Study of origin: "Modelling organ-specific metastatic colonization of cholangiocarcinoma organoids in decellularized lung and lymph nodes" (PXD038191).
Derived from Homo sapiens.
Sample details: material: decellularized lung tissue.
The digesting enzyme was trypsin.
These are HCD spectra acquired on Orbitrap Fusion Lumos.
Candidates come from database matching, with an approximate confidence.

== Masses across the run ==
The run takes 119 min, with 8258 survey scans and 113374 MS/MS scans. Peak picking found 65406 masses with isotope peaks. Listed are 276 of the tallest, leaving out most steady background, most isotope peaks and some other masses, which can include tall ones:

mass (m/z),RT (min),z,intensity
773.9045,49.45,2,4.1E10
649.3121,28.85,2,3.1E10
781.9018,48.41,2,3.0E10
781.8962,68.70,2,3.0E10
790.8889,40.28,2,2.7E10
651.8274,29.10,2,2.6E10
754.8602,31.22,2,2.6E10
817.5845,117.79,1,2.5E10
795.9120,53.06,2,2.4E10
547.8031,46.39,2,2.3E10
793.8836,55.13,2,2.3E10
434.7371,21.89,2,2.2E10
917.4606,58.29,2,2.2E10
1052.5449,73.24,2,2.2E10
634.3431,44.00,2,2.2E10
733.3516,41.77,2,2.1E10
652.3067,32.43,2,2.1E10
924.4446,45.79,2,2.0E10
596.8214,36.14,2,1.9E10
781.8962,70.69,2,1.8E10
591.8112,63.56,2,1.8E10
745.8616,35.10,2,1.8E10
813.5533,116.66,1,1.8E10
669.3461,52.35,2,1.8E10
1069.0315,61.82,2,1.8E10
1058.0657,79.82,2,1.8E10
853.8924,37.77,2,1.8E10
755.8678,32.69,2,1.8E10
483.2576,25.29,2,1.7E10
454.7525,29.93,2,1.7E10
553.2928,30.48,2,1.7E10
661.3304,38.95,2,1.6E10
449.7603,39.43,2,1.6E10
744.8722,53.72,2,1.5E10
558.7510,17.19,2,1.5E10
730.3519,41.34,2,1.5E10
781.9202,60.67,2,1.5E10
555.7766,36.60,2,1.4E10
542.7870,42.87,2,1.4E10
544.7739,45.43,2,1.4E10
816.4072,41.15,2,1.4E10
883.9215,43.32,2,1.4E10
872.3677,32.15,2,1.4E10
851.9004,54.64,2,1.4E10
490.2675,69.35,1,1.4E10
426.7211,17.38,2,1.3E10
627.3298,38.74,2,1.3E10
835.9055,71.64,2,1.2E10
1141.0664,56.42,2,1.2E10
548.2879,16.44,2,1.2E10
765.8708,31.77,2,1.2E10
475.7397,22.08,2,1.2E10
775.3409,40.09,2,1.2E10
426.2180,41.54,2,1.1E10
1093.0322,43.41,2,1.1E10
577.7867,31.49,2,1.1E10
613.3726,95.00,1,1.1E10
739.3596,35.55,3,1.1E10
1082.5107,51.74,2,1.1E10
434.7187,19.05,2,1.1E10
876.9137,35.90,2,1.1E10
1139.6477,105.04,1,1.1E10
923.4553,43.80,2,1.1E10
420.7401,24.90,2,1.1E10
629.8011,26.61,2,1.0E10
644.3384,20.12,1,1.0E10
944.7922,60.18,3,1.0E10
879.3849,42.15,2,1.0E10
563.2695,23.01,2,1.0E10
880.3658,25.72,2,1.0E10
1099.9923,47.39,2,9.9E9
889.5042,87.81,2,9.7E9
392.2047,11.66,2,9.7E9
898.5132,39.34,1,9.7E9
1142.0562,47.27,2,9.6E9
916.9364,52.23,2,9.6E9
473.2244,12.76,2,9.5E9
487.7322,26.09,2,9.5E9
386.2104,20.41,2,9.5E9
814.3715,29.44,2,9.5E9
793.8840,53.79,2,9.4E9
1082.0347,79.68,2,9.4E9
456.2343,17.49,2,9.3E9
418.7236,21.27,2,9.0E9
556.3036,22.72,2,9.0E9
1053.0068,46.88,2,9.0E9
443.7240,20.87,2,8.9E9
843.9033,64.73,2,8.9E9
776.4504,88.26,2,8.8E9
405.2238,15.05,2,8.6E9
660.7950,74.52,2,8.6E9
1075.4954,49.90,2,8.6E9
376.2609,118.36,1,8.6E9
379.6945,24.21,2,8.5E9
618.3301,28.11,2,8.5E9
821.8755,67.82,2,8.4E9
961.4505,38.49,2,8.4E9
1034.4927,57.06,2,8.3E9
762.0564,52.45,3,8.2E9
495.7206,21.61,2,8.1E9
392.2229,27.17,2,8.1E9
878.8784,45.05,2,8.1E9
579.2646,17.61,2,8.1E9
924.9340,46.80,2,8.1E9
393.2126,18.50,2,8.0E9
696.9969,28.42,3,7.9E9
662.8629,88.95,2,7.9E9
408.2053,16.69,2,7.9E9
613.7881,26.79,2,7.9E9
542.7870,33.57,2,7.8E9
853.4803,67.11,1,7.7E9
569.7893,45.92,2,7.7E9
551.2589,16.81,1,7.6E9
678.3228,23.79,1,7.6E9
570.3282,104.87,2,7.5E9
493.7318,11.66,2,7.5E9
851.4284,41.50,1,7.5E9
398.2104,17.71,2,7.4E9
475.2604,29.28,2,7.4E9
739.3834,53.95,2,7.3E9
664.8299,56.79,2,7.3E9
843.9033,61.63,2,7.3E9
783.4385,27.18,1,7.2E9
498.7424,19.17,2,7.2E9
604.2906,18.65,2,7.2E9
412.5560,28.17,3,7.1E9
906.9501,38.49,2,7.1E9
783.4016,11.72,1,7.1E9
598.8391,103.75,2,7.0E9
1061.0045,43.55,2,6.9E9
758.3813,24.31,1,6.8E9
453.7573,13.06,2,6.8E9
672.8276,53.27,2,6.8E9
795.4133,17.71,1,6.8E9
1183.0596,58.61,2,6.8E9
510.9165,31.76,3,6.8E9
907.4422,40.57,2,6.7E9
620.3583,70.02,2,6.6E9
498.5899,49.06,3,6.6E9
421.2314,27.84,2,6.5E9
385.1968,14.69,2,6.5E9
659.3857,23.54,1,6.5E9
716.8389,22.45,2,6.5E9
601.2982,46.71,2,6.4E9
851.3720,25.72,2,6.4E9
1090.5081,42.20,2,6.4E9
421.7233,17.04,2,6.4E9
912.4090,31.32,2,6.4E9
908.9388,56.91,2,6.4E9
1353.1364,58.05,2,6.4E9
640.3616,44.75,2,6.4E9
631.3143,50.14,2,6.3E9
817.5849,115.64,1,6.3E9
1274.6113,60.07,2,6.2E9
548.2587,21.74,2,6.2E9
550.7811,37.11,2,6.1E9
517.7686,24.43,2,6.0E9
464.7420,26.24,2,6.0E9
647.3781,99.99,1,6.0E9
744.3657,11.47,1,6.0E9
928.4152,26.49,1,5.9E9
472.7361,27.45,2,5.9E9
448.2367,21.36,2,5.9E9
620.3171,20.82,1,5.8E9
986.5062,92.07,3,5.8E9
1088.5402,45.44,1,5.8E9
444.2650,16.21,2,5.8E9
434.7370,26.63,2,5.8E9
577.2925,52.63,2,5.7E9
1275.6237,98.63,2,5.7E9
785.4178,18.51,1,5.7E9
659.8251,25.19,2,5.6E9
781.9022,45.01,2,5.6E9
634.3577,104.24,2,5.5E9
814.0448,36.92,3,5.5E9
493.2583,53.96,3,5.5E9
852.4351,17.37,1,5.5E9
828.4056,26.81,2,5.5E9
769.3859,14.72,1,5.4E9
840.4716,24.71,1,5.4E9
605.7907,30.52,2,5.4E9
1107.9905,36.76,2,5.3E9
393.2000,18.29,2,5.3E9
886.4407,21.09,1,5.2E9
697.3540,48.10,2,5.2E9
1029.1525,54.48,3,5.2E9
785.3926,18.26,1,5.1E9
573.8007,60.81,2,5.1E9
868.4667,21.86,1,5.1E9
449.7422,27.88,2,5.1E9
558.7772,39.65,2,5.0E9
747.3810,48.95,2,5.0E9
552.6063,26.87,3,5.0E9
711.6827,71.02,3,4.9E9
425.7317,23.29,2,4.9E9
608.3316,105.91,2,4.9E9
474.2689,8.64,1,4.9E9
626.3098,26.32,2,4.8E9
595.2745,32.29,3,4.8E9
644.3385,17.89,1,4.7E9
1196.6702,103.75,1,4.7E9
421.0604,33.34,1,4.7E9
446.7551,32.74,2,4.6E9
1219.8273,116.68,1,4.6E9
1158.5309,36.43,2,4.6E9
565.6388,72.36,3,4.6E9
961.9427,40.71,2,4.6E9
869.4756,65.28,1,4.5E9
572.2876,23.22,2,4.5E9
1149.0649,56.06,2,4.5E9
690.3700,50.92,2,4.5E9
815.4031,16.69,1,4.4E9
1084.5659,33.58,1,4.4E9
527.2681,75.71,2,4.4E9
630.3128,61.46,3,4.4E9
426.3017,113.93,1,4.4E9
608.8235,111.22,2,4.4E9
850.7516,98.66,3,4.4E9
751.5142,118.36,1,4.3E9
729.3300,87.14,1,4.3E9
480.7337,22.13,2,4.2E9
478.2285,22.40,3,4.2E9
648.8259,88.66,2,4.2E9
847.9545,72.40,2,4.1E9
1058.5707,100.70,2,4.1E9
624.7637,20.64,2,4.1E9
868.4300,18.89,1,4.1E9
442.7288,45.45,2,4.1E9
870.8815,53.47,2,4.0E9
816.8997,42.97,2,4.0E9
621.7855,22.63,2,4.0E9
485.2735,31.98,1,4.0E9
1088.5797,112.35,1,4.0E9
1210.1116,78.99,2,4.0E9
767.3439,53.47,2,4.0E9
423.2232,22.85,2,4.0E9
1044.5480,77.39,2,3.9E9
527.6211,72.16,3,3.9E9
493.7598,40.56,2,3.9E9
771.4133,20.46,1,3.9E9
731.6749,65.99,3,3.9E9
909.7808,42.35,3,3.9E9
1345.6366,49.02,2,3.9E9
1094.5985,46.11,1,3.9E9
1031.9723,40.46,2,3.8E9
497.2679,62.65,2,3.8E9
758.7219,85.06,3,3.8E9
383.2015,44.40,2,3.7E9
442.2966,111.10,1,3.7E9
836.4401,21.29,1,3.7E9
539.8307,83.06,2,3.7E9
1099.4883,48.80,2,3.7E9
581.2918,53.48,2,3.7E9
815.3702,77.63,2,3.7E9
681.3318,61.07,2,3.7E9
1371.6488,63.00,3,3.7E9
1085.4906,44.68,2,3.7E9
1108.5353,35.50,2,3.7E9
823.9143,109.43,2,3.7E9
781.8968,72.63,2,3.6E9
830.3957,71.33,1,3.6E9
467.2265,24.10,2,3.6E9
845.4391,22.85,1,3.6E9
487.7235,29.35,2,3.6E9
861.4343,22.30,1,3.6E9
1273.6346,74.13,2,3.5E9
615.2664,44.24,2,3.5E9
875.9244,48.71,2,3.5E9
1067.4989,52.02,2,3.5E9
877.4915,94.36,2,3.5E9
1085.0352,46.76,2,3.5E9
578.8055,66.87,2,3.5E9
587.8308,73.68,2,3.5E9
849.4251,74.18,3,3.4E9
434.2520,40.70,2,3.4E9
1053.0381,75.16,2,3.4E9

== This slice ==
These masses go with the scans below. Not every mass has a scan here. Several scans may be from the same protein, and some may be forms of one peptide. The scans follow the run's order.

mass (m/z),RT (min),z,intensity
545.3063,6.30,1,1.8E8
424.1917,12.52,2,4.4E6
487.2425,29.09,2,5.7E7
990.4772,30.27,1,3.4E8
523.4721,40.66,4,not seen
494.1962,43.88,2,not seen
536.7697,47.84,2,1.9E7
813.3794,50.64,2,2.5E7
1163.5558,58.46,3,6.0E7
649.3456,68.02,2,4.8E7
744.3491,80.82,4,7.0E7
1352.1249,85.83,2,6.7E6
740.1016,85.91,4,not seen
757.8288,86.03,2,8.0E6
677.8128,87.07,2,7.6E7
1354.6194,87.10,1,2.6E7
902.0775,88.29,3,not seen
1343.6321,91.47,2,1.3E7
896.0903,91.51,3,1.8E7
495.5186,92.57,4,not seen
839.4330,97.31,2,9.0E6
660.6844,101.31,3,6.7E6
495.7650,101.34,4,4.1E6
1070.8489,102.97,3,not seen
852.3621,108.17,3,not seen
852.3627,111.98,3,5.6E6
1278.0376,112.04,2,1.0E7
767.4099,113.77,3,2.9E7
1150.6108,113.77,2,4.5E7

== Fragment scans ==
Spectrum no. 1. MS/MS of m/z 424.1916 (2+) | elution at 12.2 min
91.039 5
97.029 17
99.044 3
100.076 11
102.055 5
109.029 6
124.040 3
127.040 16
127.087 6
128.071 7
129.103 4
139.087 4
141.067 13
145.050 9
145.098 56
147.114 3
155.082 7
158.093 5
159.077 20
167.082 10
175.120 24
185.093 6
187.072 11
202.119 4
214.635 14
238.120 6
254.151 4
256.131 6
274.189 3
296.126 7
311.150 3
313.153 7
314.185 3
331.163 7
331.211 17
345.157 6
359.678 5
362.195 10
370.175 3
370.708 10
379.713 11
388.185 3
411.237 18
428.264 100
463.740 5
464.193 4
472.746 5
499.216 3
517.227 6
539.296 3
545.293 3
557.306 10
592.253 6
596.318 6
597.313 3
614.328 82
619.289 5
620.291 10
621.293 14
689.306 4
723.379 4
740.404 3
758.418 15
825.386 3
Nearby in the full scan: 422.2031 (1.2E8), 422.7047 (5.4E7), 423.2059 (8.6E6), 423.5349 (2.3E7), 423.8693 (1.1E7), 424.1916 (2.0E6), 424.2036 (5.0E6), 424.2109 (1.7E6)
What each peak is: nothing assigned
Candidate peptides: not identified

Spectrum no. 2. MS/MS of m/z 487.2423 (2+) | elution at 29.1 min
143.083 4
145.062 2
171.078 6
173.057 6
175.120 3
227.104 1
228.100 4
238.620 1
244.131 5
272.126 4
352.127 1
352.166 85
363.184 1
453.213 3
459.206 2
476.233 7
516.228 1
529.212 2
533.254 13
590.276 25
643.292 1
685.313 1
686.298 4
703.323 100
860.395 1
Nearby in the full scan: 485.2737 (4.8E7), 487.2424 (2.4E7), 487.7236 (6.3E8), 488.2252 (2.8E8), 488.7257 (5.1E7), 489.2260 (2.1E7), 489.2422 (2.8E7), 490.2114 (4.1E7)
What each peak is:
* 860.395 = y7
Candidate peptides:
1. LGEQN(+0.98)FHK [20%]
2. LGEQ(+0.98)NFHK [10%]

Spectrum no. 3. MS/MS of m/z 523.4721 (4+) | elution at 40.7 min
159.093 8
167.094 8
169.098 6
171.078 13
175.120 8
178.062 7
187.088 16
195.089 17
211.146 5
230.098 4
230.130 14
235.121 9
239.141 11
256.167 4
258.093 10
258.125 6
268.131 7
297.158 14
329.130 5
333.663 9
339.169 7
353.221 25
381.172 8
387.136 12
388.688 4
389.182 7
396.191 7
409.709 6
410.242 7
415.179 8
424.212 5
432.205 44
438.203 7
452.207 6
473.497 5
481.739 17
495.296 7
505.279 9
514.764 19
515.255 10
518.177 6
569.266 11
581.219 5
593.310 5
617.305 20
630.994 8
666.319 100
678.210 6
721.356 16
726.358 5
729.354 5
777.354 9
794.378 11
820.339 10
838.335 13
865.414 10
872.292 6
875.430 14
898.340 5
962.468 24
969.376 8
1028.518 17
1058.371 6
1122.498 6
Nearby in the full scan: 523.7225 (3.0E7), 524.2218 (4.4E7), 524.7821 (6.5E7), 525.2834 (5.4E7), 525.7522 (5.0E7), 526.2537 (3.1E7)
What each peak is:
* 175.120 = y1
* 432.205 = y3
* 569.266 = y4
* 666.319 = y5
* 333.663 = y5++
* 794.378 = y6
* 865.414 = y7
* 962.468 = y8
* 481.739 = y8++
* 1122.498 = y9
* 820.339 = y13++
* 258.125 = b2
* 452.207 = b4
* 838.335 = b7
* 969.376 = b8
* 415.179 = y3-NH3
* 777.354 = y6-NH3
* 389.182 = y6-NH3++
* 230.130 = a2
* 424.212 = a4
* 167.094 = internal-GH-CO
* 169.098 = internal-PA
* 195.089 = internal-GH
* 230.098 = internal-PC(+57.02)-CO
* 235.121 = internal-HP
* 258.093 = internal-PC(+57.02)
* 297.158 = internal-PAQ
* 329.130 = internal-C(+57.02)PA
* 381.172 = internal-WGH
* 387.136 = internal-PC(+57.02)E
* 518.177 = internal-PC(+57.02)EM
* 678.210 = internal-PC(+57.02)EMC(+57.02)
* 159.093 = immonium W
Candidate peptides:
1. AWGHPC(+57.02)EMC(+57.02)PAQPHPC(+57.02)R [99%]

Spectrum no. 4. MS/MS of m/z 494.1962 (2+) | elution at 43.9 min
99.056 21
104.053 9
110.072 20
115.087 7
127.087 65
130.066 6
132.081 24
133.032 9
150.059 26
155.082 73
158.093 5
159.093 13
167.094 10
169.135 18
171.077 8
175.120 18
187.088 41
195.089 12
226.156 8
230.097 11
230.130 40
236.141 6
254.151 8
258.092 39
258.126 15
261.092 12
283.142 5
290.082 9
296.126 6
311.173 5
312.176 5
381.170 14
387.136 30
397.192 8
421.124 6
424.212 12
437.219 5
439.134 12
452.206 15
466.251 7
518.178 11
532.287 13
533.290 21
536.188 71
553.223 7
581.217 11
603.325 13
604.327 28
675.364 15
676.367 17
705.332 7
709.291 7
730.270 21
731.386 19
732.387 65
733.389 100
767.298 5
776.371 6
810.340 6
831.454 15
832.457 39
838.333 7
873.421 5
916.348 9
Relative to scan 3, this peptide measures about 1103.48 Da lighter. Shared peaks include scan 3's b2, b4 and b7.
What each peak is:
* 150.059 = y1
* 439.134 = y3
* 536.188 = y4
* 730.270 = y6
* 916.348 = y7
* 258.126 = b2
* 452.206 = b4
* 709.291 = b6
* 838.333 = b7
* 261.092 = y2-H2O
* 421.124 = y3-H2O
* 518.178 = y4-H2O
* 230.130 = a2
* 424.212 = a4
* 810.340 = a7
* 381.170 = internal-WGH
* 387.136 = internal-PC(+57.02)E
* 104.053 = immonium M
* 110.072 = immonium H
* 159.093 = immonium W
Candidate peptides:
1. AWGHPC(+57.02)EM [99%]

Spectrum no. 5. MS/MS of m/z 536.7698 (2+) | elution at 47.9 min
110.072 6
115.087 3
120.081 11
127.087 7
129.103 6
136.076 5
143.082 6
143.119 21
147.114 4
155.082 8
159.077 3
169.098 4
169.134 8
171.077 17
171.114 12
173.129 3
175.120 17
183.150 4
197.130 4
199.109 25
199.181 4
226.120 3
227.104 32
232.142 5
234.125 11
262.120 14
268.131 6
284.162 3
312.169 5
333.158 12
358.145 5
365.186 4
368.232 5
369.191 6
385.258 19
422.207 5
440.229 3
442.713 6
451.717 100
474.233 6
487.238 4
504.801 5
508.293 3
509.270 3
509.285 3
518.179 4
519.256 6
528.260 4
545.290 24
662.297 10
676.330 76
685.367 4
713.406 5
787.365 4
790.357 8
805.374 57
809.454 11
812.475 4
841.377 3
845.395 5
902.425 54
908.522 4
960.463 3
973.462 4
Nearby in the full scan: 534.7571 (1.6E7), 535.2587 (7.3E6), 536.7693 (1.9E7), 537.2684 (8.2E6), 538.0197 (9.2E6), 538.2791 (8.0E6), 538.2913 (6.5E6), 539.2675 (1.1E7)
What each peak is:
* 175.120 = y1
* 385.258 = y3
* 545.290 = y4
* 676.330 = y5
* 805.374 = y6
* 902.425 = y7
* 451.717 = y7++
* 973.462 = y8
* 487.238 = y8++
* 171.114 = b2
* 368.232 = y3-NH3
* 787.365 = y6-H2O
* 442.713 = y7-H2O++
* 143.119 = a2
* 528.260 = precursor-NH3++
* 169.098 = internal-AP
* 199.109 = internal-PE-CO
* 227.104 = internal-PE
* 358.145 = internal-PEM
* 518.179 = internal-PEMC(+57.02)
Candidate peptides:
1. VAPEMC(+57.02)PIR [99%]

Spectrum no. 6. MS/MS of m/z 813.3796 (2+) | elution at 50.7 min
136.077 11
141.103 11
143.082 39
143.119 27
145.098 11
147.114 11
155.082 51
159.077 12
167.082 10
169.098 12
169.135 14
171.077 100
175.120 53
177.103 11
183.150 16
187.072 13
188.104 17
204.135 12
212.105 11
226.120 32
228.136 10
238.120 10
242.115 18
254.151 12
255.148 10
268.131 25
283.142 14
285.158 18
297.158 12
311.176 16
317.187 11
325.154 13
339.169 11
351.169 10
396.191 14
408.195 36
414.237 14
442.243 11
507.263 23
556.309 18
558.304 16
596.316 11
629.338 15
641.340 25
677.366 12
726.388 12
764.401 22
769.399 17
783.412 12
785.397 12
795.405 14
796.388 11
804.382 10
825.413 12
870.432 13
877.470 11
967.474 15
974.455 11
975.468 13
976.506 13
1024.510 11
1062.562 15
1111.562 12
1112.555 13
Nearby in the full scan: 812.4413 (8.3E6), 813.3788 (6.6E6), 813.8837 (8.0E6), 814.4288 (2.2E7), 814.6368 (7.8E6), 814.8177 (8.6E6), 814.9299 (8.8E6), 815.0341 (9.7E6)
What each peak is:
* 147.114 = y1
* 408.195 = y3
* 507.263 = y4
* 677.366 = y6
* 764.401 = y7
* 877.470 = y8
* 1062.562 = y10
* 212.105 = b2-CH4SO
* 804.382 = precursor-H2O++
Candidate peptides:
1. QM(+15.99)C(+57.02)QGQLSGIVC(+57.02)TK [75%]

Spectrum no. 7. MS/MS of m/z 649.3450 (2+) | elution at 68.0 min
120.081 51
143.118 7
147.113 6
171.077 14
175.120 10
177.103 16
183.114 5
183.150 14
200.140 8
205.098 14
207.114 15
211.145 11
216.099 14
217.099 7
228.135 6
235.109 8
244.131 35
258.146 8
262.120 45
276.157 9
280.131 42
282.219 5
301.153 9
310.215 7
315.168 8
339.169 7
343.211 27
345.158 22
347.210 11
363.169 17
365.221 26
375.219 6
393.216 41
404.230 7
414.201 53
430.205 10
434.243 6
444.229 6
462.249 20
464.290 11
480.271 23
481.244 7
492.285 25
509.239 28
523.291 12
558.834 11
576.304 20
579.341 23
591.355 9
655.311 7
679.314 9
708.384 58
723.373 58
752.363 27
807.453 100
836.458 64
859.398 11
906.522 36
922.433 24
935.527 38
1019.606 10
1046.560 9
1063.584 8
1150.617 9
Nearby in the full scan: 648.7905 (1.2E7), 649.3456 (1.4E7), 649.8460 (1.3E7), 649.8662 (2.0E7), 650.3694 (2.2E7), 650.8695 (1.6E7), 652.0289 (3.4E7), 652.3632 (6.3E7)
What each peak is:
* 147.113 = y1
* 276.157 = y2
* 576.304 = y5
* 723.373 = y6
* 836.458 = y7
* 935.527 = y8
* 1063.584 = y9
* 1150.617 = y10
* 235.109 = b2
* 363.169 = b3
* 258.146 = y2-H2O
* 1046.560 = y9-NH3
* 523.291 = y9-H2O++
* 217.099 = b2-H2O
* 345.158 = b3-H2O
* 444.229 = b4-H2O
* 207.114 = a2
* 301.153 = internal-NSV
* 315.168 = internal-SQV
* 120.081 = immonium F
Candidate peptides:
1. FSQVIFNSVEK [99%]

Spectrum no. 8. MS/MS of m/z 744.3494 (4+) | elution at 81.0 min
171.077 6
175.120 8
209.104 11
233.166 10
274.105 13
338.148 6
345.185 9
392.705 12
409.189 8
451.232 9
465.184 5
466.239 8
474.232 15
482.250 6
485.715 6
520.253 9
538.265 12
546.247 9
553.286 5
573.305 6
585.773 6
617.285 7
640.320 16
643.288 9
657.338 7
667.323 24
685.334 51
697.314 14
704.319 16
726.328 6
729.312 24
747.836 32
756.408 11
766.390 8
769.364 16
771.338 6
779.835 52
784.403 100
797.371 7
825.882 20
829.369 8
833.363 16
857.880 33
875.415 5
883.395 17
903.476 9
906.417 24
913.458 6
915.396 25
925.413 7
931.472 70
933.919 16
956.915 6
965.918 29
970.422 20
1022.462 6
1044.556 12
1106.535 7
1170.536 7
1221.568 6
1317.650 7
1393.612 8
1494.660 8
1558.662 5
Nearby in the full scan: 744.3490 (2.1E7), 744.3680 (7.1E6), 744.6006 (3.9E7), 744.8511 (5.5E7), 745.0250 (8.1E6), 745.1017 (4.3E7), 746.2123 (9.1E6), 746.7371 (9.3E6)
What each peak is:
* 175.120 = y1
* 409.189 = y3
* 546.247 = y4
* 617.285 = y5
* 704.319 = y6
* 833.363 = y7
* 970.422 = y8
* 485.715 = y8++
* 1170.536 = y10
* 585.773 = y10++
* 643.288 = y11++
* 729.312 = y13++
* 1558.662 = y14
* 779.835 = y14++
* 829.369 = y15++
* 857.880 = y16++
* 915.396 = y17++
* 965.918 = y18++
* 1022.462 = y19++
* 209.104 = b2
* 338.148 = b3
* 451.232 = b4
* 538.265 = b5
* 685.334 = b6
* 784.403 = b7
* 392.705 = b7++
* 931.472 = b8
* 466.239 = b8++
* 1044.556 = b9
* 573.305 = b10++
* 1317.650 = b12
* 482.250 = y4-CH4SO
* 553.286 = y5-CH4SO
* 640.320 = y6-CH4SO
* 769.364 = y7-CH4SO
* 906.417 = y8-CH4SO
* 1106.535 = y10-CH4SO
* 1221.568 = y11-CH4SO
* 1393.612 = y13-CH4SO
* 697.314 = y13-CH4SO++
* 1494.660 = y14-CH4SO
* 747.836 = y14-CH4SO++
* 797.371 = y15-CH4SO++
* 825.882 = y16-CH4SO++
* 883.395 = y17-CH4SO++
* 933.919 = y18-CH4SO++
* 956.915 = y18-H2O++
* 520.253 = b5-H2O
* 667.323 = b6-H2O
* 766.390 = b7-H2O
* 913.458 = b8-H2O
* 657.338 = a6
* 756.408 = a7
* 903.476 = a8
* 274.105 = internal-TDG
Candidate peptides:
1. HAELSFVFLTDGVTGN(+0.98)DSLHESAHSM(+15.99)R [98%]

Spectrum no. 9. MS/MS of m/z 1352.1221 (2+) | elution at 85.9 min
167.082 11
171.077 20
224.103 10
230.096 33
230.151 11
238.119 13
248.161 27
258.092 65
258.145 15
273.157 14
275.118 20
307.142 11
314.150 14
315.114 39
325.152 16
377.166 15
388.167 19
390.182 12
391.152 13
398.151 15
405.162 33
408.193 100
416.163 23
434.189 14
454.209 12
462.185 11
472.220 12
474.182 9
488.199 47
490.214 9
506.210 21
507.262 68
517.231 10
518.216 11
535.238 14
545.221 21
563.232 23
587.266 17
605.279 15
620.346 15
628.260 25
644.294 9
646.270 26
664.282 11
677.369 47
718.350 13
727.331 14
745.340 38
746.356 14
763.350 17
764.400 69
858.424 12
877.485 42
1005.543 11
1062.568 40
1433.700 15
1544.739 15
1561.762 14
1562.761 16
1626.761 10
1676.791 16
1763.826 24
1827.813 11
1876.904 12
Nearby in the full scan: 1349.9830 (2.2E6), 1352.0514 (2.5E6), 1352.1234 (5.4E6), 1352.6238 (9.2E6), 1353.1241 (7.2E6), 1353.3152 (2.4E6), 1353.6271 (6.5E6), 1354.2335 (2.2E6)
What each peak is:
* 248.161 = y2
* 408.193 = y3
* 507.262 = y4
* 620.346 = y5
* 677.369 = y6
* 764.400 = y7
* 877.485 = y8
* 1005.543 = y9
* 1062.568 = y10
* 1827.813 = y16
* 416.163 = b4
* 563.232 = b5
* 664.282 = b6
* 763.350 = b7
* 230.151 = y2-H2O
* 390.182 = y3-H2O
* 1433.700 = y13-CH4SO
* 1561.762 = y14-CH4SO
* 1676.791 = y15-CH4SO
* 1876.904 = y17-CH4SO
* 238.119 = b3-H2O
* 398.151 = b4-H2O
* 545.221 = b5-H2O
* 646.270 = b6-H2O
* 745.340 = b7-H2O
* 858.424 = b8-H2O
* 388.167 = a4
* 535.238 = a5
* 230.096 = internal-PC(+57.02)-CO
* 258.092 = internal-PC(+57.02)
* 258.145 = internal-LSG
* 314.150 = internal-QGQ
* 315.114 = internal-GPC(+57.02)
* 405.162 = internal-PC(+57.02)F
* 462.185 = internal-GPC(+57.02)F
* 474.182 = internal-C(+57.02)QGQ
* 506.210 = internal-PC(+57.02)FT
* 605.279 = internal-PC(+57.02)FTV
* 1562.761 = y14-CH4SO iso1
Candidate peptides:
1. TGPC(+57.02)FTVISN(+0.98)QM(+15.99)C(+57.02)QGQLSGIVC(+57.02)TK [40%]
2. TGPC(+57.02)FTVISNQ(+0.98)M(+15.99)C(+57.02)QGQLSGIVC(+57.02)TK [30%]
3. TGPC(+57.02)FTVISNQM(+15.99)C(+57.02)Q(+0.98)GQLSGIVC(+57.02)TK [25%]

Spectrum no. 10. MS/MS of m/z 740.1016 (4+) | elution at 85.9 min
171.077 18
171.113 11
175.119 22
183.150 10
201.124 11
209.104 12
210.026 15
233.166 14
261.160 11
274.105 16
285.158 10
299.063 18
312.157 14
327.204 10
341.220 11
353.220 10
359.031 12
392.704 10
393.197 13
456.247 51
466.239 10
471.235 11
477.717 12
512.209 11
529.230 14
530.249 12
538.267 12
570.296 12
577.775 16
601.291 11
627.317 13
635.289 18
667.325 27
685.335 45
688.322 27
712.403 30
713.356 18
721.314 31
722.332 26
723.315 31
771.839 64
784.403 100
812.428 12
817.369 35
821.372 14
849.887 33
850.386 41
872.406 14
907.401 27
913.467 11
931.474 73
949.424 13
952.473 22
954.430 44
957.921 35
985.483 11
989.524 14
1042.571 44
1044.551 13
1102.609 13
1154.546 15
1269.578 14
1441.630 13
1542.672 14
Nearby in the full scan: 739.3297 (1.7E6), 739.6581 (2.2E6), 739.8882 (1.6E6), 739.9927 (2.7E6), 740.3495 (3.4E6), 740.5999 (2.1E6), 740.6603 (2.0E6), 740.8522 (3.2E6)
Compared with scan 8, this peptide measures about 16.99 Da lighter. The peaks in common include that scan's b5, b6, b7, b7++, b8, b8++, b9 and y1.
What each peak is:
* 175.119 = y1
* 393.197 = y3
* 530.249 = y4
* 601.291 = y5
* 688.322 = y6
* 817.369 = y7
* 954.430 = y8
* 477.717 = y8++
* 1154.546 = y10
* 577.775 = y10++
* 1269.578 = y11
* 635.289 = y11++
* 209.104 = b2
* 538.267 = b5
* 685.335 = b6
* 784.403 = b7
* 392.704 = b7++
* 931.474 = b8
* 466.239 = b8++
* 1044.551 = b9
* 667.325 = b6-H2O
* 913.467 = b8-H2O
* 201.124 = internal-LS
* 233.166 = internal-FL-CO
* 261.160 = internal-FL
* 274.105 = internal-TDG
Candidate peptides:
1. HAELSFVFLTDGVTGNDSLHESAHSMR [99%]

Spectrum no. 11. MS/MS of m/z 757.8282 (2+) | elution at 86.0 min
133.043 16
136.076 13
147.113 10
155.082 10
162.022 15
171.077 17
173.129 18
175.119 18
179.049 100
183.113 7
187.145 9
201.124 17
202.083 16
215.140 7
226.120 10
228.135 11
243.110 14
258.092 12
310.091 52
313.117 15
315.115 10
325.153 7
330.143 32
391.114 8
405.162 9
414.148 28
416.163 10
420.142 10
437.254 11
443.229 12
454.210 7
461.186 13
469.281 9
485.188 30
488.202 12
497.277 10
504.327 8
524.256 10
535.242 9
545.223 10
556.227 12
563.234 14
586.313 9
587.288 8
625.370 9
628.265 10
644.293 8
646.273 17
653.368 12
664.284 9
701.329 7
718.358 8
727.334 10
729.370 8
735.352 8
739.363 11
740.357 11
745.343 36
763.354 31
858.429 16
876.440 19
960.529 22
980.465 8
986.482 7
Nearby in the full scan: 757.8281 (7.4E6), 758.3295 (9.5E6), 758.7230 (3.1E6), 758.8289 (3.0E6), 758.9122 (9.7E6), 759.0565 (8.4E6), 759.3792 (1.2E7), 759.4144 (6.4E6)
What each peak is:
* 179.049 = y1
* 310.091 = y2
* 416.163 = b4
* 563.234 = b5
* 664.284 = b6
* 763.354 = b7
* 876.440 = b8
* 420.142 = y3-H2O
* 545.223 = b5-H2O
* 646.273 = b6-H2O
* 745.343 = b7-H2O
* 858.429 = b8-H2O
* 228.135 = a3
* 535.242 = a5
* 315.115 = internal-GPC(+57.02)
* 330.143 = internal-SNQ
* 405.162 = internal-PC(+57.02)F
* 443.229 = internal-ISNQ
* 461.186 = internal-SNQM
* 133.043 = immonium C(cam)
Candidate peptides:
1. TGPC(+57.02)FTVISNQMC(+57.02) [99%]

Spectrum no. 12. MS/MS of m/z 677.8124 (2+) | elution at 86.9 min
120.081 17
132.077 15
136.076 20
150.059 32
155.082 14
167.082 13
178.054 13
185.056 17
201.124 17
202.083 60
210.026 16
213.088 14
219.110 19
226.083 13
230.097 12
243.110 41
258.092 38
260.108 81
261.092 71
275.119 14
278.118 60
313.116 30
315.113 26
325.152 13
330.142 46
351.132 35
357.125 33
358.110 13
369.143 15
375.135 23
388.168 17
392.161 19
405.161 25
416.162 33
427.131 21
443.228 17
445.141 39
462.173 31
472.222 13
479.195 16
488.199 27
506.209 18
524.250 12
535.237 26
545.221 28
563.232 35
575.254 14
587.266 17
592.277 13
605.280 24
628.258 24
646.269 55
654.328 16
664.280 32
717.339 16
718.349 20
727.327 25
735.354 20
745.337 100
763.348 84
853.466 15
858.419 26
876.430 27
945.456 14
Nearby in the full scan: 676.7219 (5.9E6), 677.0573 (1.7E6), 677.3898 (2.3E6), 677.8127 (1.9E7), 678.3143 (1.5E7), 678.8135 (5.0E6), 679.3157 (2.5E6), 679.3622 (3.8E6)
Against scan 11, the neutral mass is about 160.03 Da lighter. Shared peaks include that scan's b4, b5, b6, b7 and b8. Shifted by that mass: scan 11's y2 to 150.059 (y1 here).
What each peak is:
* 150.059 = y1
* 278.118 = y2
* 392.161 = y3
* 479.195 = y4
* 592.277 = y5
* 416.162 = b4
* 563.232 = b5
* 664.280 = b6
* 763.348 = b7
* 876.430 = b8
* 260.108 = y2-H2O
* 261.092 = y2-NH3
* 375.135 = y3-NH3
* 462.173 = y4-NH3
* 575.254 = y5-NH3
* 545.221 = b5-H2O
* 646.269 = b6-H2O
* 745.337 = b7-H2O
* 858.419 = b8-H2O
* 945.456 = b9-H2O
* 388.168 = a4
* 535.237 = a5
* 735.354 = a7
* 155.082 = internal-GP
* 201.124 = internal-TV
* 202.083 = internal-SN
* 230.097 = internal-PC(+57.02)-CO
* 243.110 = internal-NQ
* 258.092 = internal-PC(+57.02)
* 315.113 = internal-GPC(+57.02)
* 330.142 = internal-SNQ
* 405.161 = internal-PC(+57.02)F
* 443.228 = internal-ISNQ
* 506.209 = internal-PC(+57.02)FT
* 605.280 = internal-PC(+57.02)FTV
* 120.081 = immonium F
Candidate peptides:
1. TGPC(+57.02)FTVISNQM [99%]

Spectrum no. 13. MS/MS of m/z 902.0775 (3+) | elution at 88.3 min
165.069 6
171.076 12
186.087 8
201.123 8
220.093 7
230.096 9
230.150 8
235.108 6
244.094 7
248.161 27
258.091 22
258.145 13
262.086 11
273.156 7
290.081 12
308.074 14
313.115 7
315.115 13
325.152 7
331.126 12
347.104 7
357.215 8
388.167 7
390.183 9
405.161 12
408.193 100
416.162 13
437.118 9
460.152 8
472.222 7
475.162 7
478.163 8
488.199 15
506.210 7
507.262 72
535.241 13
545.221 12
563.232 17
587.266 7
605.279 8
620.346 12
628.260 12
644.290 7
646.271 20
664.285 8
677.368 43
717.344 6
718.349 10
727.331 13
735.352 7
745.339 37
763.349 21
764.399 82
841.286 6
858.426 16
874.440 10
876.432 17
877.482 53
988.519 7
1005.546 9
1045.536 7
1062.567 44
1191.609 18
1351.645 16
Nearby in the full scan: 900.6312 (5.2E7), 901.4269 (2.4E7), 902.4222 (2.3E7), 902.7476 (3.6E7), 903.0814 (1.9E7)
Compared with scan 11, the neutral mass is about 1189.57 Da heavier. The peaks in common include scan 11's b4, b5, b6, b7 and b8.
What each peak is:
* 248.161 = y2
* 408.193 = y3
* 507.262 = y4
* 620.346 = y5
* 677.368 = y6
* 764.399 = y7
* 877.482 = y8
* 1005.546 = y9
* 1062.567 = y10
* 1191.609 = y11
* 1351.645 = y12
* 416.162 = b4
* 563.232 = b5
* 664.285 = b6
* 763.349 = b7
* 876.432 = b8
* 230.150 = y2-H2O
* 390.183 = y3-H2O
* 988.519 = y9-NH3
* 1045.536 = y10-NH3
* 545.221 = b5-H2O
* 646.271 = b6-H2O
* 745.339 = b7-H2O
* 858.426 = b8-H2O
* 388.167 = a4
* 735.352 = a7
* 186.087 = internal-GQ
* 201.123 = internal-TV
* 230.096 = internal-PC(+57.02)-CO
* 244.094 = internal-N(+0.98)Q
* 258.091 = internal-PC(+57.02)
* 258.145 = internal-LSG
* 262.086 = internal-C(+57.02)T
* 290.081 = internal-C(+57.02)Q(+0.98)
* 308.074 = internal-M(+15.99)C(+57.02)
* 313.115 = internal-SN(+0.98)Q-H2O
* 315.115 = internal-GPC(+57.02)
* 331.126 = internal-SN(+0.98)Q
* 347.104 = internal-C(+57.02)Q(+0.98)G
* 357.215 = internal-SGIV
* 405.161 = internal-PC(+57.02)F
* 437.118 = internal-M(+15.99)C(+57.02)Q(+0.98)
* 475.162 = internal-C(+57.02)Q(+0.98)GQ
* 478.163 = internal-SN(+0.98)QM(+15.99)
* 506.210 = internal-PC(+57.02)FT
* 605.279 = internal-PC(+57.02)FTV
Candidate peptides:
1. TGPC(+57.02)FTVISN(+0.98)QM(+15.99)C(+57.02)Q(+0.98)GQLSGIVC(+57.02)TK [70%]
2. TGPC(+57.02)FTVISNQ(+0.98)M(+15.99)C(+57.02)Q(+0.98)GQLSGIVC(+57.02)TK [25%]

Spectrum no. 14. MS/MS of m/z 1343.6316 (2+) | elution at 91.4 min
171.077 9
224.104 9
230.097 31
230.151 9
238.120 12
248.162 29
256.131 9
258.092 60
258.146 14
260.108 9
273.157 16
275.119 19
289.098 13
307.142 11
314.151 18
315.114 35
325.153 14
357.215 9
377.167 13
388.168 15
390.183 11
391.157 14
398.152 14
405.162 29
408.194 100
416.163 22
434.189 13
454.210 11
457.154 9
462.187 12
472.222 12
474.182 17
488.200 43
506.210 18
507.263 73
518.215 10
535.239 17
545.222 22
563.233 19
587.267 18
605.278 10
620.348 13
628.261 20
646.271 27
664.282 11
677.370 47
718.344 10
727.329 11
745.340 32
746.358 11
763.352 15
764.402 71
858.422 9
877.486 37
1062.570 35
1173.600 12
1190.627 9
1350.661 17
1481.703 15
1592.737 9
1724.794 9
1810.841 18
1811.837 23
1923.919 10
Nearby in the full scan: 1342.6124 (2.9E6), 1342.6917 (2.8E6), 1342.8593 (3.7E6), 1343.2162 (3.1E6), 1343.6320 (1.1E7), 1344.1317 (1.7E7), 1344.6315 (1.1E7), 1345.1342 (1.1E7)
Compared with scan 11, this peptide measures about 1171.61 Da heavier. The peaks in common include that scan's b4, b5, b6 and b7. Moved by the same mass: scan 11's y1 to 1350.661 (y12 here), y2 to 1481.703 (y13 here).
What each peak is:
* 248.162 = y2
* 408.194 = y3
* 507.263 = y4
* 620.348 = y5
* 677.370 = y6
* 764.402 = y7
* 877.486 = y8
* 1062.570 = y10
* 1190.627 = y11
* 1350.661 = y12
* 1481.703 = y13
* 1810.841 = y16
* 1923.919 = y17
* 256.131 = b3
* 416.163 = b4
* 563.233 = b5
* 664.282 = b6
* 763.352 = b7
* 230.151 = y2-H2O
* 390.183 = y3-H2O
* 1173.600 = y11-NH3
* 1592.737 = y14-NH3
* 238.120 = b3-H2O
* 398.152 = b4-H2O
* 545.222 = b5-H2O
* 646.271 = b6-H2O
* 745.340 = b7-H2O
* 858.422 = b8-H2O
* 388.168 = a4
* 535.239 = a5
* 230.097 = internal-PC(+57.02)-CO
* 258.092 = internal-PC(+57.02)
* 258.146 = internal-LSG
* 260.108 = internal-QM
* 289.098 = internal-C(+57.02)Q
* 314.151 = internal-QGQ
* 315.114 = internal-GPC(+57.02)
* 357.215 = internal-SGIV
* 405.162 = internal-PC(+57.02)F
* 462.187 = internal-GPC(+57.02)F
* 474.182 = internal-C(+57.02)QGQ
* 506.210 = internal-PC(+57.02)FT
* 605.278 = internal-PC(+57.02)FTV
* 1811.837 = y16 iso1
Candidate peptides:
1. TGPC(+57.02)FTVISNQMC(+57.02)QGQLSGIVC(+57.02)TK [99%]

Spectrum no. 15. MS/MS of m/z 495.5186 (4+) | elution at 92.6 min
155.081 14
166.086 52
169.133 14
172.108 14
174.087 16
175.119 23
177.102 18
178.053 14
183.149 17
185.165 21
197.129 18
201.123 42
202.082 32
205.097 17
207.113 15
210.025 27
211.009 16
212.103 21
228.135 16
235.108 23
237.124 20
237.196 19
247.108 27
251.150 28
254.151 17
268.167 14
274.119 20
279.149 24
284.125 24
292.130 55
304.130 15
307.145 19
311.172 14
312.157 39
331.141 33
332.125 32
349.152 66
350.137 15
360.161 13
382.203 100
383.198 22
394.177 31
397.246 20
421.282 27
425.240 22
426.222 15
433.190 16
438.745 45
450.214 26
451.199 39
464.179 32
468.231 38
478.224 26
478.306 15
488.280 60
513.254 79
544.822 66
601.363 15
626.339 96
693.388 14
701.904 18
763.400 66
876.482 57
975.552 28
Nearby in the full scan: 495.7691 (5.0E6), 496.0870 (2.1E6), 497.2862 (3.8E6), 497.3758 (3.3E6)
What each peak is:
* 175.119 = y1
* 426.222 = y3
* 513.254 = y4
* 626.339 = y5
* 763.400 = y6
* 382.203 = y6++
* 876.482 = y7
* 438.745 = y7++
* 975.552 = y8
* 488.280 = y8++
* 544.822 = y9++
* 601.363 = y10++
* 701.904 = y12++
* 202.082 = b2
* 349.152 = b3
* 464.179 = b4
* 693.388 = y12-NH3++
* 331.141 = b3-H2O
* 332.125 = b3-NH3
* 174.087 = a2
* 201.123 = internal-IS
* 207.113 = internal-SF-CO
* 228.135 = internal-NL
* 235.108 = internal-SF
* 251.150 = internal-LH
* 350.137 = internal-SFN(+0.98)
Candidate peptides:
1. NSFN(+0.98)ISNLLVLHLSHNR [85%]
2. N(+0.98)SFNISNLLVLHLSHNR [10%]

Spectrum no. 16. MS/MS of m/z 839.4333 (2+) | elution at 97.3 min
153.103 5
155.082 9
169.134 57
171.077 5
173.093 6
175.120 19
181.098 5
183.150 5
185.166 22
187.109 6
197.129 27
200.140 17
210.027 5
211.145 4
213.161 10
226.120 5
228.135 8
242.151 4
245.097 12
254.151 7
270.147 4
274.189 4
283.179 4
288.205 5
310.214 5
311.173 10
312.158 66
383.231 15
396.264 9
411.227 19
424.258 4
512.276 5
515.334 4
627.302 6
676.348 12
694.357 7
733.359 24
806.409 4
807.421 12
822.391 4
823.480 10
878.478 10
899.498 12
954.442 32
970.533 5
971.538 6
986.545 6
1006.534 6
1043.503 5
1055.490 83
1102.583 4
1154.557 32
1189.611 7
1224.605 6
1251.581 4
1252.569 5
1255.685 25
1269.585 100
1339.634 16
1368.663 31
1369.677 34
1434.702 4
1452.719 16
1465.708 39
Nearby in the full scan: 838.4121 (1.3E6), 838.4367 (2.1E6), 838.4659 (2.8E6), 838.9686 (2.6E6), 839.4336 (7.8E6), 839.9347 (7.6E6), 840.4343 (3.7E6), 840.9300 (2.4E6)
What each peak is:
* 175.120 = y1
* 274.189 = y2
* 676.348 = y5
* 954.442 = y7
* 1055.490 = y8
* 1154.557 = y9
* 1269.585 = y10
* 1368.663 = y11
* 1465.708 = y12
* 733.359 = y12++
* 213.161 = b2
* 310.214 = b3
* 822.391 = y6-NH3
* 1251.581 = y10-H2O
* 1252.569 = y10-NH3
* 185.166 = a2
* 169.134 = internal-PV-CO
* 183.150 = internal-LP-CO
* 197.129 = internal-PV
* 211.145 = internal-LP
* 312.158 = internal-PVN(+0.98)
* 411.227 = internal-PVN(+0.98)V
* 512.276 = internal-PVN(+0.98)VT
* 627.302 = internal-PVN(+0.98)VTD
* 1369.677 = y11 iso1
Candidate peptides:
1. VLPVN(+0.98)VTDYC(+57.02)Q(+0.98)LVR [99%]

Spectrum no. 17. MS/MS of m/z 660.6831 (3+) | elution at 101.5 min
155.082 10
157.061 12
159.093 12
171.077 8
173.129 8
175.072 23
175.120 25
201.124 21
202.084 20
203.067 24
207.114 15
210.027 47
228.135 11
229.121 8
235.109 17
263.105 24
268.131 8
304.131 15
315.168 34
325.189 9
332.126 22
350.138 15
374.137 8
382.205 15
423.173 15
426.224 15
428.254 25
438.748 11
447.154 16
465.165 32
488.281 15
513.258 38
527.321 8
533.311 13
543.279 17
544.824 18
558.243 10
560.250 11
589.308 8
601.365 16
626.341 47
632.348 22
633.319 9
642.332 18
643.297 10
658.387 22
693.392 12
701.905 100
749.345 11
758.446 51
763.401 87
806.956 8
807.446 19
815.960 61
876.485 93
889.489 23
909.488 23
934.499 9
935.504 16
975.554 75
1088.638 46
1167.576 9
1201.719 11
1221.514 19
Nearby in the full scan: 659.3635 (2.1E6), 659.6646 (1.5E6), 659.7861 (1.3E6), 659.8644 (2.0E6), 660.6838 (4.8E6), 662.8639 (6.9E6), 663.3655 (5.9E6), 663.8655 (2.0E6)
Relative to scan 15, this peptide measures about 0.98 Da heavier. Shared peaks include scan 15's y6++, y7, y7++, y8, y8++, y9++, y10++ and y12++. Moved by the same mass: that scan's b2 to 203.067, b3 to 350.138, b4 to 465.165.
What each peak is:
* 175.120 = y1
* 426.224 = y3
* 513.258 = y4
* 626.341 = y5
* 763.401 = y6
* 382.205 = y6++
* 876.485 = y7
* 438.748 = y7++
* 975.554 = y8
* 488.281 = y8++
* 1088.638 = y9
* 544.824 = y9++
* 1201.719 = y10
* 601.365 = y10++
* 658.387 = y11++
* 701.905 = y12++
* 758.446 = y13++
* 815.960 = y14++
* 889.489 = y15++
* 203.067 = b2
* 350.138 = b3
* 465.165 = b4
* 693.392 = y12-NH3++
* 806.956 = y14-H2O++
* 807.446 = y14-NH3++
* 332.126 = b3-H2O
* 447.154 = b4-H2O
* 175.072 = a2
* 173.129 = internal-IS-CO
* 201.124 = internal-IS
* 202.084 = internal-SN
* 207.114 = internal-SF-CO
* 228.135 = internal-NL
* 229.121 = internal-N(+0.98)I
* 235.109 = internal-SF
* 263.105 = internal-FN(+0.98)
* 315.168 = internal-ISN
* 428.254 = internal-ISNL
Candidate peptides:
1. N(+0.98)SFN(+0.98)ISNLLVLHLSHNR [98%]

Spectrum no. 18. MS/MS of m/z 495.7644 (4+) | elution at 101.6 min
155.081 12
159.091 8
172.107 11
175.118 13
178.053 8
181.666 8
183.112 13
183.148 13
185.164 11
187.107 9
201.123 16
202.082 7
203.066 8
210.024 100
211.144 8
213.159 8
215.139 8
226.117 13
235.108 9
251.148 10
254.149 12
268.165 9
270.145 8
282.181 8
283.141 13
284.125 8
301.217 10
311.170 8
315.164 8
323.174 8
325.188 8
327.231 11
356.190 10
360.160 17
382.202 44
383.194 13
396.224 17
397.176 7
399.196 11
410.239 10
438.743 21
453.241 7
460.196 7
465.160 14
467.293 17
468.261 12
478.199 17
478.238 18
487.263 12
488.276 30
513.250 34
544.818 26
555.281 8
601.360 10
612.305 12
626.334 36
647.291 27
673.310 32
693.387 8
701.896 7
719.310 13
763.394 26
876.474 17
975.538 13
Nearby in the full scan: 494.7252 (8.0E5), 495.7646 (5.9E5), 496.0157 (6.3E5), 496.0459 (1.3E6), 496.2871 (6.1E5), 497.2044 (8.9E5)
Same neutral mass as scan 17, in a different charge state and at about the same time. Shared peaks include that scan's y6++, y7, y7++, y8, y8++, y9++, y10++ and y12++.
What each peak is:
* 175.118 = y1
* 513.250 = y4
* 626.334 = y5
* 763.394 = y6
* 382.202 = y6++
* 876.474 = y7
* 438.743 = y7++
* 975.538 = y8
* 488.276 = y8++
* 544.818 = y9++
* 601.360 = y10++
* 701.896 = y12++
* 203.066 = b2
* 465.160 = b4
* 693.387 = y12-NH3++
* 315.164 = internal-ISN
Candidate peptides:
1. N(+0.98)SFN(+0.98)ISNLLVLHLSHNR [95%]

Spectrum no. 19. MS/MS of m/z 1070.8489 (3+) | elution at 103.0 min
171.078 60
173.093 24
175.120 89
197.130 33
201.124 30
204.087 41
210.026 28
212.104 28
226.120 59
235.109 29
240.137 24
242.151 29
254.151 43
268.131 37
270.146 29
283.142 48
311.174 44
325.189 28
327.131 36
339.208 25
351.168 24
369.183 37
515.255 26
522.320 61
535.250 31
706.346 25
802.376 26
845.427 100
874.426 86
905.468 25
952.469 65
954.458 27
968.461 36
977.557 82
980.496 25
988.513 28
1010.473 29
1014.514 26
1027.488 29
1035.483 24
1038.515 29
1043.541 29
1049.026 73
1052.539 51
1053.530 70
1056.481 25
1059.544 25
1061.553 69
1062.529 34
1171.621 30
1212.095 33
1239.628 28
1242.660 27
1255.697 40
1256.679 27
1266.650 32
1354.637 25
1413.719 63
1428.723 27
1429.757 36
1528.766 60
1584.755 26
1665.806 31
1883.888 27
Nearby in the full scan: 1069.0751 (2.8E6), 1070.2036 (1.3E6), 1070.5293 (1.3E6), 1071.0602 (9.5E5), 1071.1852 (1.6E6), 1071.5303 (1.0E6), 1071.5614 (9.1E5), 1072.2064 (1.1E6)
What each peak is:
* 175.120 = y1
* 522.320 = y4
* 977.557 = y8
* 1266.650 = y11
* 1413.719 = y12
* 1665.806 = y14
* 1212.095 = y21++
* 515.255 = b5
* 268.131 = b3-H2O
* 369.183 = b4-H2O
* 201.124 = a2
* 311.174 = internal-NVP
Candidate peptides:
1. IN(+0.98)GTQIC(+57.02)PN(+0.98)DLVAFHDFSSDLENVPHLR [85%]

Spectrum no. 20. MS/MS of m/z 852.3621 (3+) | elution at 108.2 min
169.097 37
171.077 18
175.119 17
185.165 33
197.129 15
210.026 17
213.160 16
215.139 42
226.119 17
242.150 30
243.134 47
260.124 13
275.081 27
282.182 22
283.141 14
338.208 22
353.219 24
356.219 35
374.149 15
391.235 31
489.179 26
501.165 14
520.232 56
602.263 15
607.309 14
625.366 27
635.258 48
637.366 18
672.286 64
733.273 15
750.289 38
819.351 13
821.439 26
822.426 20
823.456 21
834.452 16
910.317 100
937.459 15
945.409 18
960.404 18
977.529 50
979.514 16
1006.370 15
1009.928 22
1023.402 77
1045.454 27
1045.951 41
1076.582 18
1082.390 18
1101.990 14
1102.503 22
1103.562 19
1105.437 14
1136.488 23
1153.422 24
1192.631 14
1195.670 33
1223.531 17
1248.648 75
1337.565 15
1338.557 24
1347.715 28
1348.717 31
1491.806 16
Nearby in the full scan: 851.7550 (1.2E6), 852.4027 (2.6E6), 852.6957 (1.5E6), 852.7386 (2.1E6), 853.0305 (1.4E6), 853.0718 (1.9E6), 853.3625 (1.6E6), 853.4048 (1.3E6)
What each peak is:
* 175.119 = y1
* 520.232 = y4
* 635.258 = y5
* 750.289 = y6
* 910.317 = y7
* 1023.402 = y8
* 1136.488 = y9
* 1223.531 = y10
* 1337.565 = y11
* 275.081 = b2
* 374.149 = b3
* 489.179 = b4
* 602.263 = b5
* 1006.370 = b8
* 1105.437 = b9
Candidate peptides:
1. NC(+57.02)VDIN(+0.98)EC(+57.02)VLNSLLC(+57.02)DN(+0.98)GQC(+57.02)R [95%]

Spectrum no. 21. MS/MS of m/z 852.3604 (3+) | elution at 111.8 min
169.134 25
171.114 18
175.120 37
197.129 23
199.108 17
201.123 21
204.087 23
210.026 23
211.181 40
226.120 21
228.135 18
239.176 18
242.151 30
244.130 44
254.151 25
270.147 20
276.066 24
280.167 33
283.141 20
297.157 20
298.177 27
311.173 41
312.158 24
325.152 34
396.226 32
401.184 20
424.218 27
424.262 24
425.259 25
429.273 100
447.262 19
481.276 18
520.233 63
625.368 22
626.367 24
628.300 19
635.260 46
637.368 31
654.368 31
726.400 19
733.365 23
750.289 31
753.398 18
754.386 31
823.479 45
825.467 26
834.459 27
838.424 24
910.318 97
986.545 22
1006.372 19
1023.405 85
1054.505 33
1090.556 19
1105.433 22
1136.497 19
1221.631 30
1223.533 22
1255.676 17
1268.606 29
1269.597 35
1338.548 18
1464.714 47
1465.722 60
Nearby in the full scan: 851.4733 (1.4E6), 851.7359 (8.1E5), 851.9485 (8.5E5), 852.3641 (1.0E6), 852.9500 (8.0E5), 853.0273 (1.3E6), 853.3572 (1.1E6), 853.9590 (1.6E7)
The same precursor as scan 20, but 4 min later. A modification may sit on another residue here, which would move the fragments between the two sites. Recurring here: scan 20's y1, y4, y5, y6, y7, y8, y9 and y10.
What each peak is:
* 175.120 = y1
* 520.233 = y4
* 635.260 = y5
* 750.289 = y6
* 910.318 = y7
* 1023.405 = y8
* 1136.497 = y9
* 1223.533 = y10
* 276.066 = b2
* 1006.372 = b8
* 1105.433 = b9
Candidate peptides:
1. N(+0.98)C(+57.02)VDINEC(+57.02)VLNSLLC(+57.02)DN(+0.98)GQC(+57.02)R [90%]
2. NC(+57.02)VDIN(+0.98)EC(+57.02)VLNSLLC(+57.02)DN(+0.98)GQC(+57.02)R [5%]

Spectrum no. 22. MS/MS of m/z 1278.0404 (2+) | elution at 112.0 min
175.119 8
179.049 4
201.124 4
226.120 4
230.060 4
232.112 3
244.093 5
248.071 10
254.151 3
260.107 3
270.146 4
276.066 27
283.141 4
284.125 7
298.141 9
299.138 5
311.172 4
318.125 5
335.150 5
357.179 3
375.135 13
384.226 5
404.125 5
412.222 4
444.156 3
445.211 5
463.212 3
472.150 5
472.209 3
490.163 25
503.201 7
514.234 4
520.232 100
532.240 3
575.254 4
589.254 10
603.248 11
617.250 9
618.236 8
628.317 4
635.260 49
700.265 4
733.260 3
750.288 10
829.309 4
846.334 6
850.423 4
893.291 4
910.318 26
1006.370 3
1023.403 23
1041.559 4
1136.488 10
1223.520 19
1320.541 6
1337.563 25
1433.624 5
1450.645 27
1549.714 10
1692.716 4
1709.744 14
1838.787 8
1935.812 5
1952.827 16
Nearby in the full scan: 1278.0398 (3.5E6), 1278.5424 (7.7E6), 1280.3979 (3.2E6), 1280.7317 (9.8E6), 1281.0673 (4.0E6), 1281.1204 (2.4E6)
The same neutral mass as scan 20, in a different charge state, but 4 min later. A modification may sit on another residue here, which would move the fragments between the two sites. The peaks in common include that scan's y4, y5, y6, y7, y8, y9, y10 and y11.
What each peak is:
* 175.119 = y1
* 335.150 = y2
* 463.212 = y3
* 520.232 = y4
* 635.260 = y5
* 750.288 = y6
* 910.318 = y7
* 1023.403 = y8
* 1136.488 = y9
* 1223.520 = y10
* 1337.563 = y11
* 1450.645 = y12
* 1549.714 = y13
* 1709.744 = y14
* 1838.787 = y15
* 1952.827 = y16
* 276.066 = b2
* 375.135 = b3
* 490.163 = b4
* 603.248 = b5
* 846.334 = b7
* 1006.370 = b8
* 318.125 = y2-NH3
* 503.201 = y4-NH3
* 618.236 = y5-NH3
* 733.260 = y6-NH3
* 893.291 = y7-NH3
* 1320.541 = y11-NH3
* 1433.624 = y12-NH3
* 1692.716 = y14-NH3
* 1935.812 = y16-NH3
* 472.150 = b4-H2O
* 700.265 = b6-NH3
* 829.309 = b7-NH3
* 248.071 = a2
* 575.254 = a5
* 201.124 = internal-SL
* 232.112 = internal-C(+57.02)V-CO
* 244.093 = internal-NE
* 260.107 = internal-C(+57.02)V
* 357.179 = internal-INE
* 404.125 = internal-NEC(+57.02)
* 472.209 = internal-DINE
Candidate peptides:
1. N(+0.98)C(+57.02)VDINEC(+57.02)VLNSLLC(+57.02)DN(+0.98)GQC(+57.02)R [99%]

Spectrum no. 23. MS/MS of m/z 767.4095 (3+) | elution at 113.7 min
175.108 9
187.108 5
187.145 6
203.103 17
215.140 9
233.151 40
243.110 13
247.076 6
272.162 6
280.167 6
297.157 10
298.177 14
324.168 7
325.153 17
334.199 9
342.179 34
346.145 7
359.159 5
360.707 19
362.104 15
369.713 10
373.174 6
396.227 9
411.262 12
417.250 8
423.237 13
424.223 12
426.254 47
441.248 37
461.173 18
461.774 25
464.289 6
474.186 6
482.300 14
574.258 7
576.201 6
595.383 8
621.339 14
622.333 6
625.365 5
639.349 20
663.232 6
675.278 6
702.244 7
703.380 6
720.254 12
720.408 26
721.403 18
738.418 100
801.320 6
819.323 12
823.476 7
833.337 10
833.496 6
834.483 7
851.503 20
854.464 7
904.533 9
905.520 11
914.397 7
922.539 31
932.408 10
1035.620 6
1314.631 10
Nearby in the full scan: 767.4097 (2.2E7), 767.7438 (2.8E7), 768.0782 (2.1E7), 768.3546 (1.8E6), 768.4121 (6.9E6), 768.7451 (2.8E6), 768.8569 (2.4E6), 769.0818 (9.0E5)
What each peak is:
* 233.151 = y2
* 334.199 = y3
* 243.110 = b2
* 342.179 = b3
* 441.248 = b4
* 639.349 = b6
* 738.418 = b7
* 851.503 = b8
* 922.539 = b9
* 1035.620 = b10
* 215.140 = y2-H2O
* 324.168 = b3-H2O
* 325.153 = b3-NH3
* 423.237 = b4-H2O
* 424.223 = b4-NH3
* 621.339 = b6-H2O
* 720.408 = b7-H2O
* 833.496 = b8-H2O
* 834.483 = b8-NH3
* 904.533 = b9-H2O
* 905.520 = b9-NH3
* 175.108 = internal-TT-CO
* 203.103 = internal-TT
* 247.076 = internal-DM
* 280.167 = internal-VPT-H2O
* 298.177 = internal-VPT
* 346.145 = internal-VDM
* 359.159 = internal-GSDV
* 362.104 = internal-DMD
* 373.174 = internal-LGSD
* 411.262 = internal-PTVL
* 461.173 = internal-DVDM
* 482.300 = internal-PTVLA
* 595.383 = internal-PTVLAL
Candidate peptides:
1. QNVVPTVLALGSDVDMDVLTTL [90%]

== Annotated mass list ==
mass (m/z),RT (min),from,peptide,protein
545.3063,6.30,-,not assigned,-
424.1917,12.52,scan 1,not assigned,-
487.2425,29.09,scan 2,LGEQN(+0.98)FHK (only a guess),"COL6A2, if the peptide is right"
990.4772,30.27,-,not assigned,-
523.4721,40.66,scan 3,AWGHPC(+57.02)EMC(+57.02)PAQPHPC(+57.02)R,FBN1
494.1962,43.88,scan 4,AWGHPC(+57.02)EM,FBN1 (or a close relative)
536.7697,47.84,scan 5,VAPEMC(+57.02)PIR,FBN1
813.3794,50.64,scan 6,QM(+15.99)C(+57.02)QGQLSGIVC(+57.02)TK (uncertain),"FBN1, if the peptide is right"
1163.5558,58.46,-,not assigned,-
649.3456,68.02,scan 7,FSQVIFNSVEK,CALCOCO2
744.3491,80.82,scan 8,HAELSFVFLTDGVTGN(+0.98)DSLHESAHSM(+15.99)R,COL6A2
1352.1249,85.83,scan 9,TGPC(+57.02)FTVISN(+0.98)QM(+15.99)C(+57.02)QGQLSGIVC(+57.02)TK (site uncertain),FBN1
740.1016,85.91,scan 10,HAELSFVFLTDGVTGNDSLHESAHSMR,COL6A2
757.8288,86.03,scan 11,TGPC(+57.02)FTVISNQMC(+57.02),FBN1
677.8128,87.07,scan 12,TGPC(+57.02)FTVISNQM,FBN1
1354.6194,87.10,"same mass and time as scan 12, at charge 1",TGPC(+57.02)FTVISNQM,FBN1
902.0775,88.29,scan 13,TGPC(+57.02)FTVISN(+0.98)QM(+15.99)C(+57.02)Q(+0.98)GQLSGIVC(+57.02)TK (site uncertain),FBN1
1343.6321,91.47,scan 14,TGPC(+57.02)FTVISNQMC(+57.02)QGQLSGIVC(+57.02)TK,FBN1
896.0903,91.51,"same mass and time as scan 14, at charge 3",TGPC(+57.02)FTVISNQMC(+57.02)QGQLSGIVC(+57.02)TK,FBN1
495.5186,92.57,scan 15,NSFN(+0.98)ISNLLVLHLSHNR (site uncertain),PRELP
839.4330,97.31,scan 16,VLPVN(+0.98)VTDYC(+57.02)Q(+0.98)LVR,FBN1
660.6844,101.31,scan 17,N(+0.98)SFN(+0.98)ISNLLVLHLSHNR,PRELP
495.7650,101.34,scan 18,N(+0.98)SFN(+0.98)ISNLLVLHLSHNR,PRELP
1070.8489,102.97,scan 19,IN(+0.98)GTQIC(+57.02)PN(+0.98)DLVAFHDFSSDLENVPHLR,PRELP
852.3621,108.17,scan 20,NC(+57.02)VDIN(+0.98)EC(+57.02)VLNSLLC(+57.02)DN(+0.98)GQC(+57.02)R,FBN1
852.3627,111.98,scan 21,N(+0.98)C(+57.02)VDINEC(+57.02)VLNSLLC(+57.02)DN(+0.98)GQC(+57.02)R (site uncertain),FBN1
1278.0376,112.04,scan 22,N(+0.98)C(+57.02)VDINEC(+57.02)VLNSLLC(+57.02)DN(+0.98)GQC(+57.02)R,FBN1
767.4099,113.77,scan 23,QNVVPTVLALGSDVDMDVLTTL,COL6A2
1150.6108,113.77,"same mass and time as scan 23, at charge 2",QNVVPTVLALGSDVDMDVLTTL,COL6A2

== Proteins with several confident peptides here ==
- Scans 3, 4, 5, 9, 11, 12, 13, 14, 16, 20, 21 and 22: 8 peptides of Fibrillin-1 (FBN1, P35555). These scans cover residues 183-206, 216-232, 372-380, 444-457 and 762-782 of its 2871 residues. 1 of the peptides could also come from a close relative. Scan 6 may belong here too.
- Scans 8, 10 and 23: 2 peptides of Collagen alpha-2(VI) chain (COL6A2, P12110). These scans cover residues 939-965 and 967-988 of its 1019 residues. Scan 2 may belong here too.
- Scans 15, 17, 18 and 19: 2 peptides of Prolargin (PRELP, P51888). These scans cover residues 286-302 and 326-353 of its 382 residues.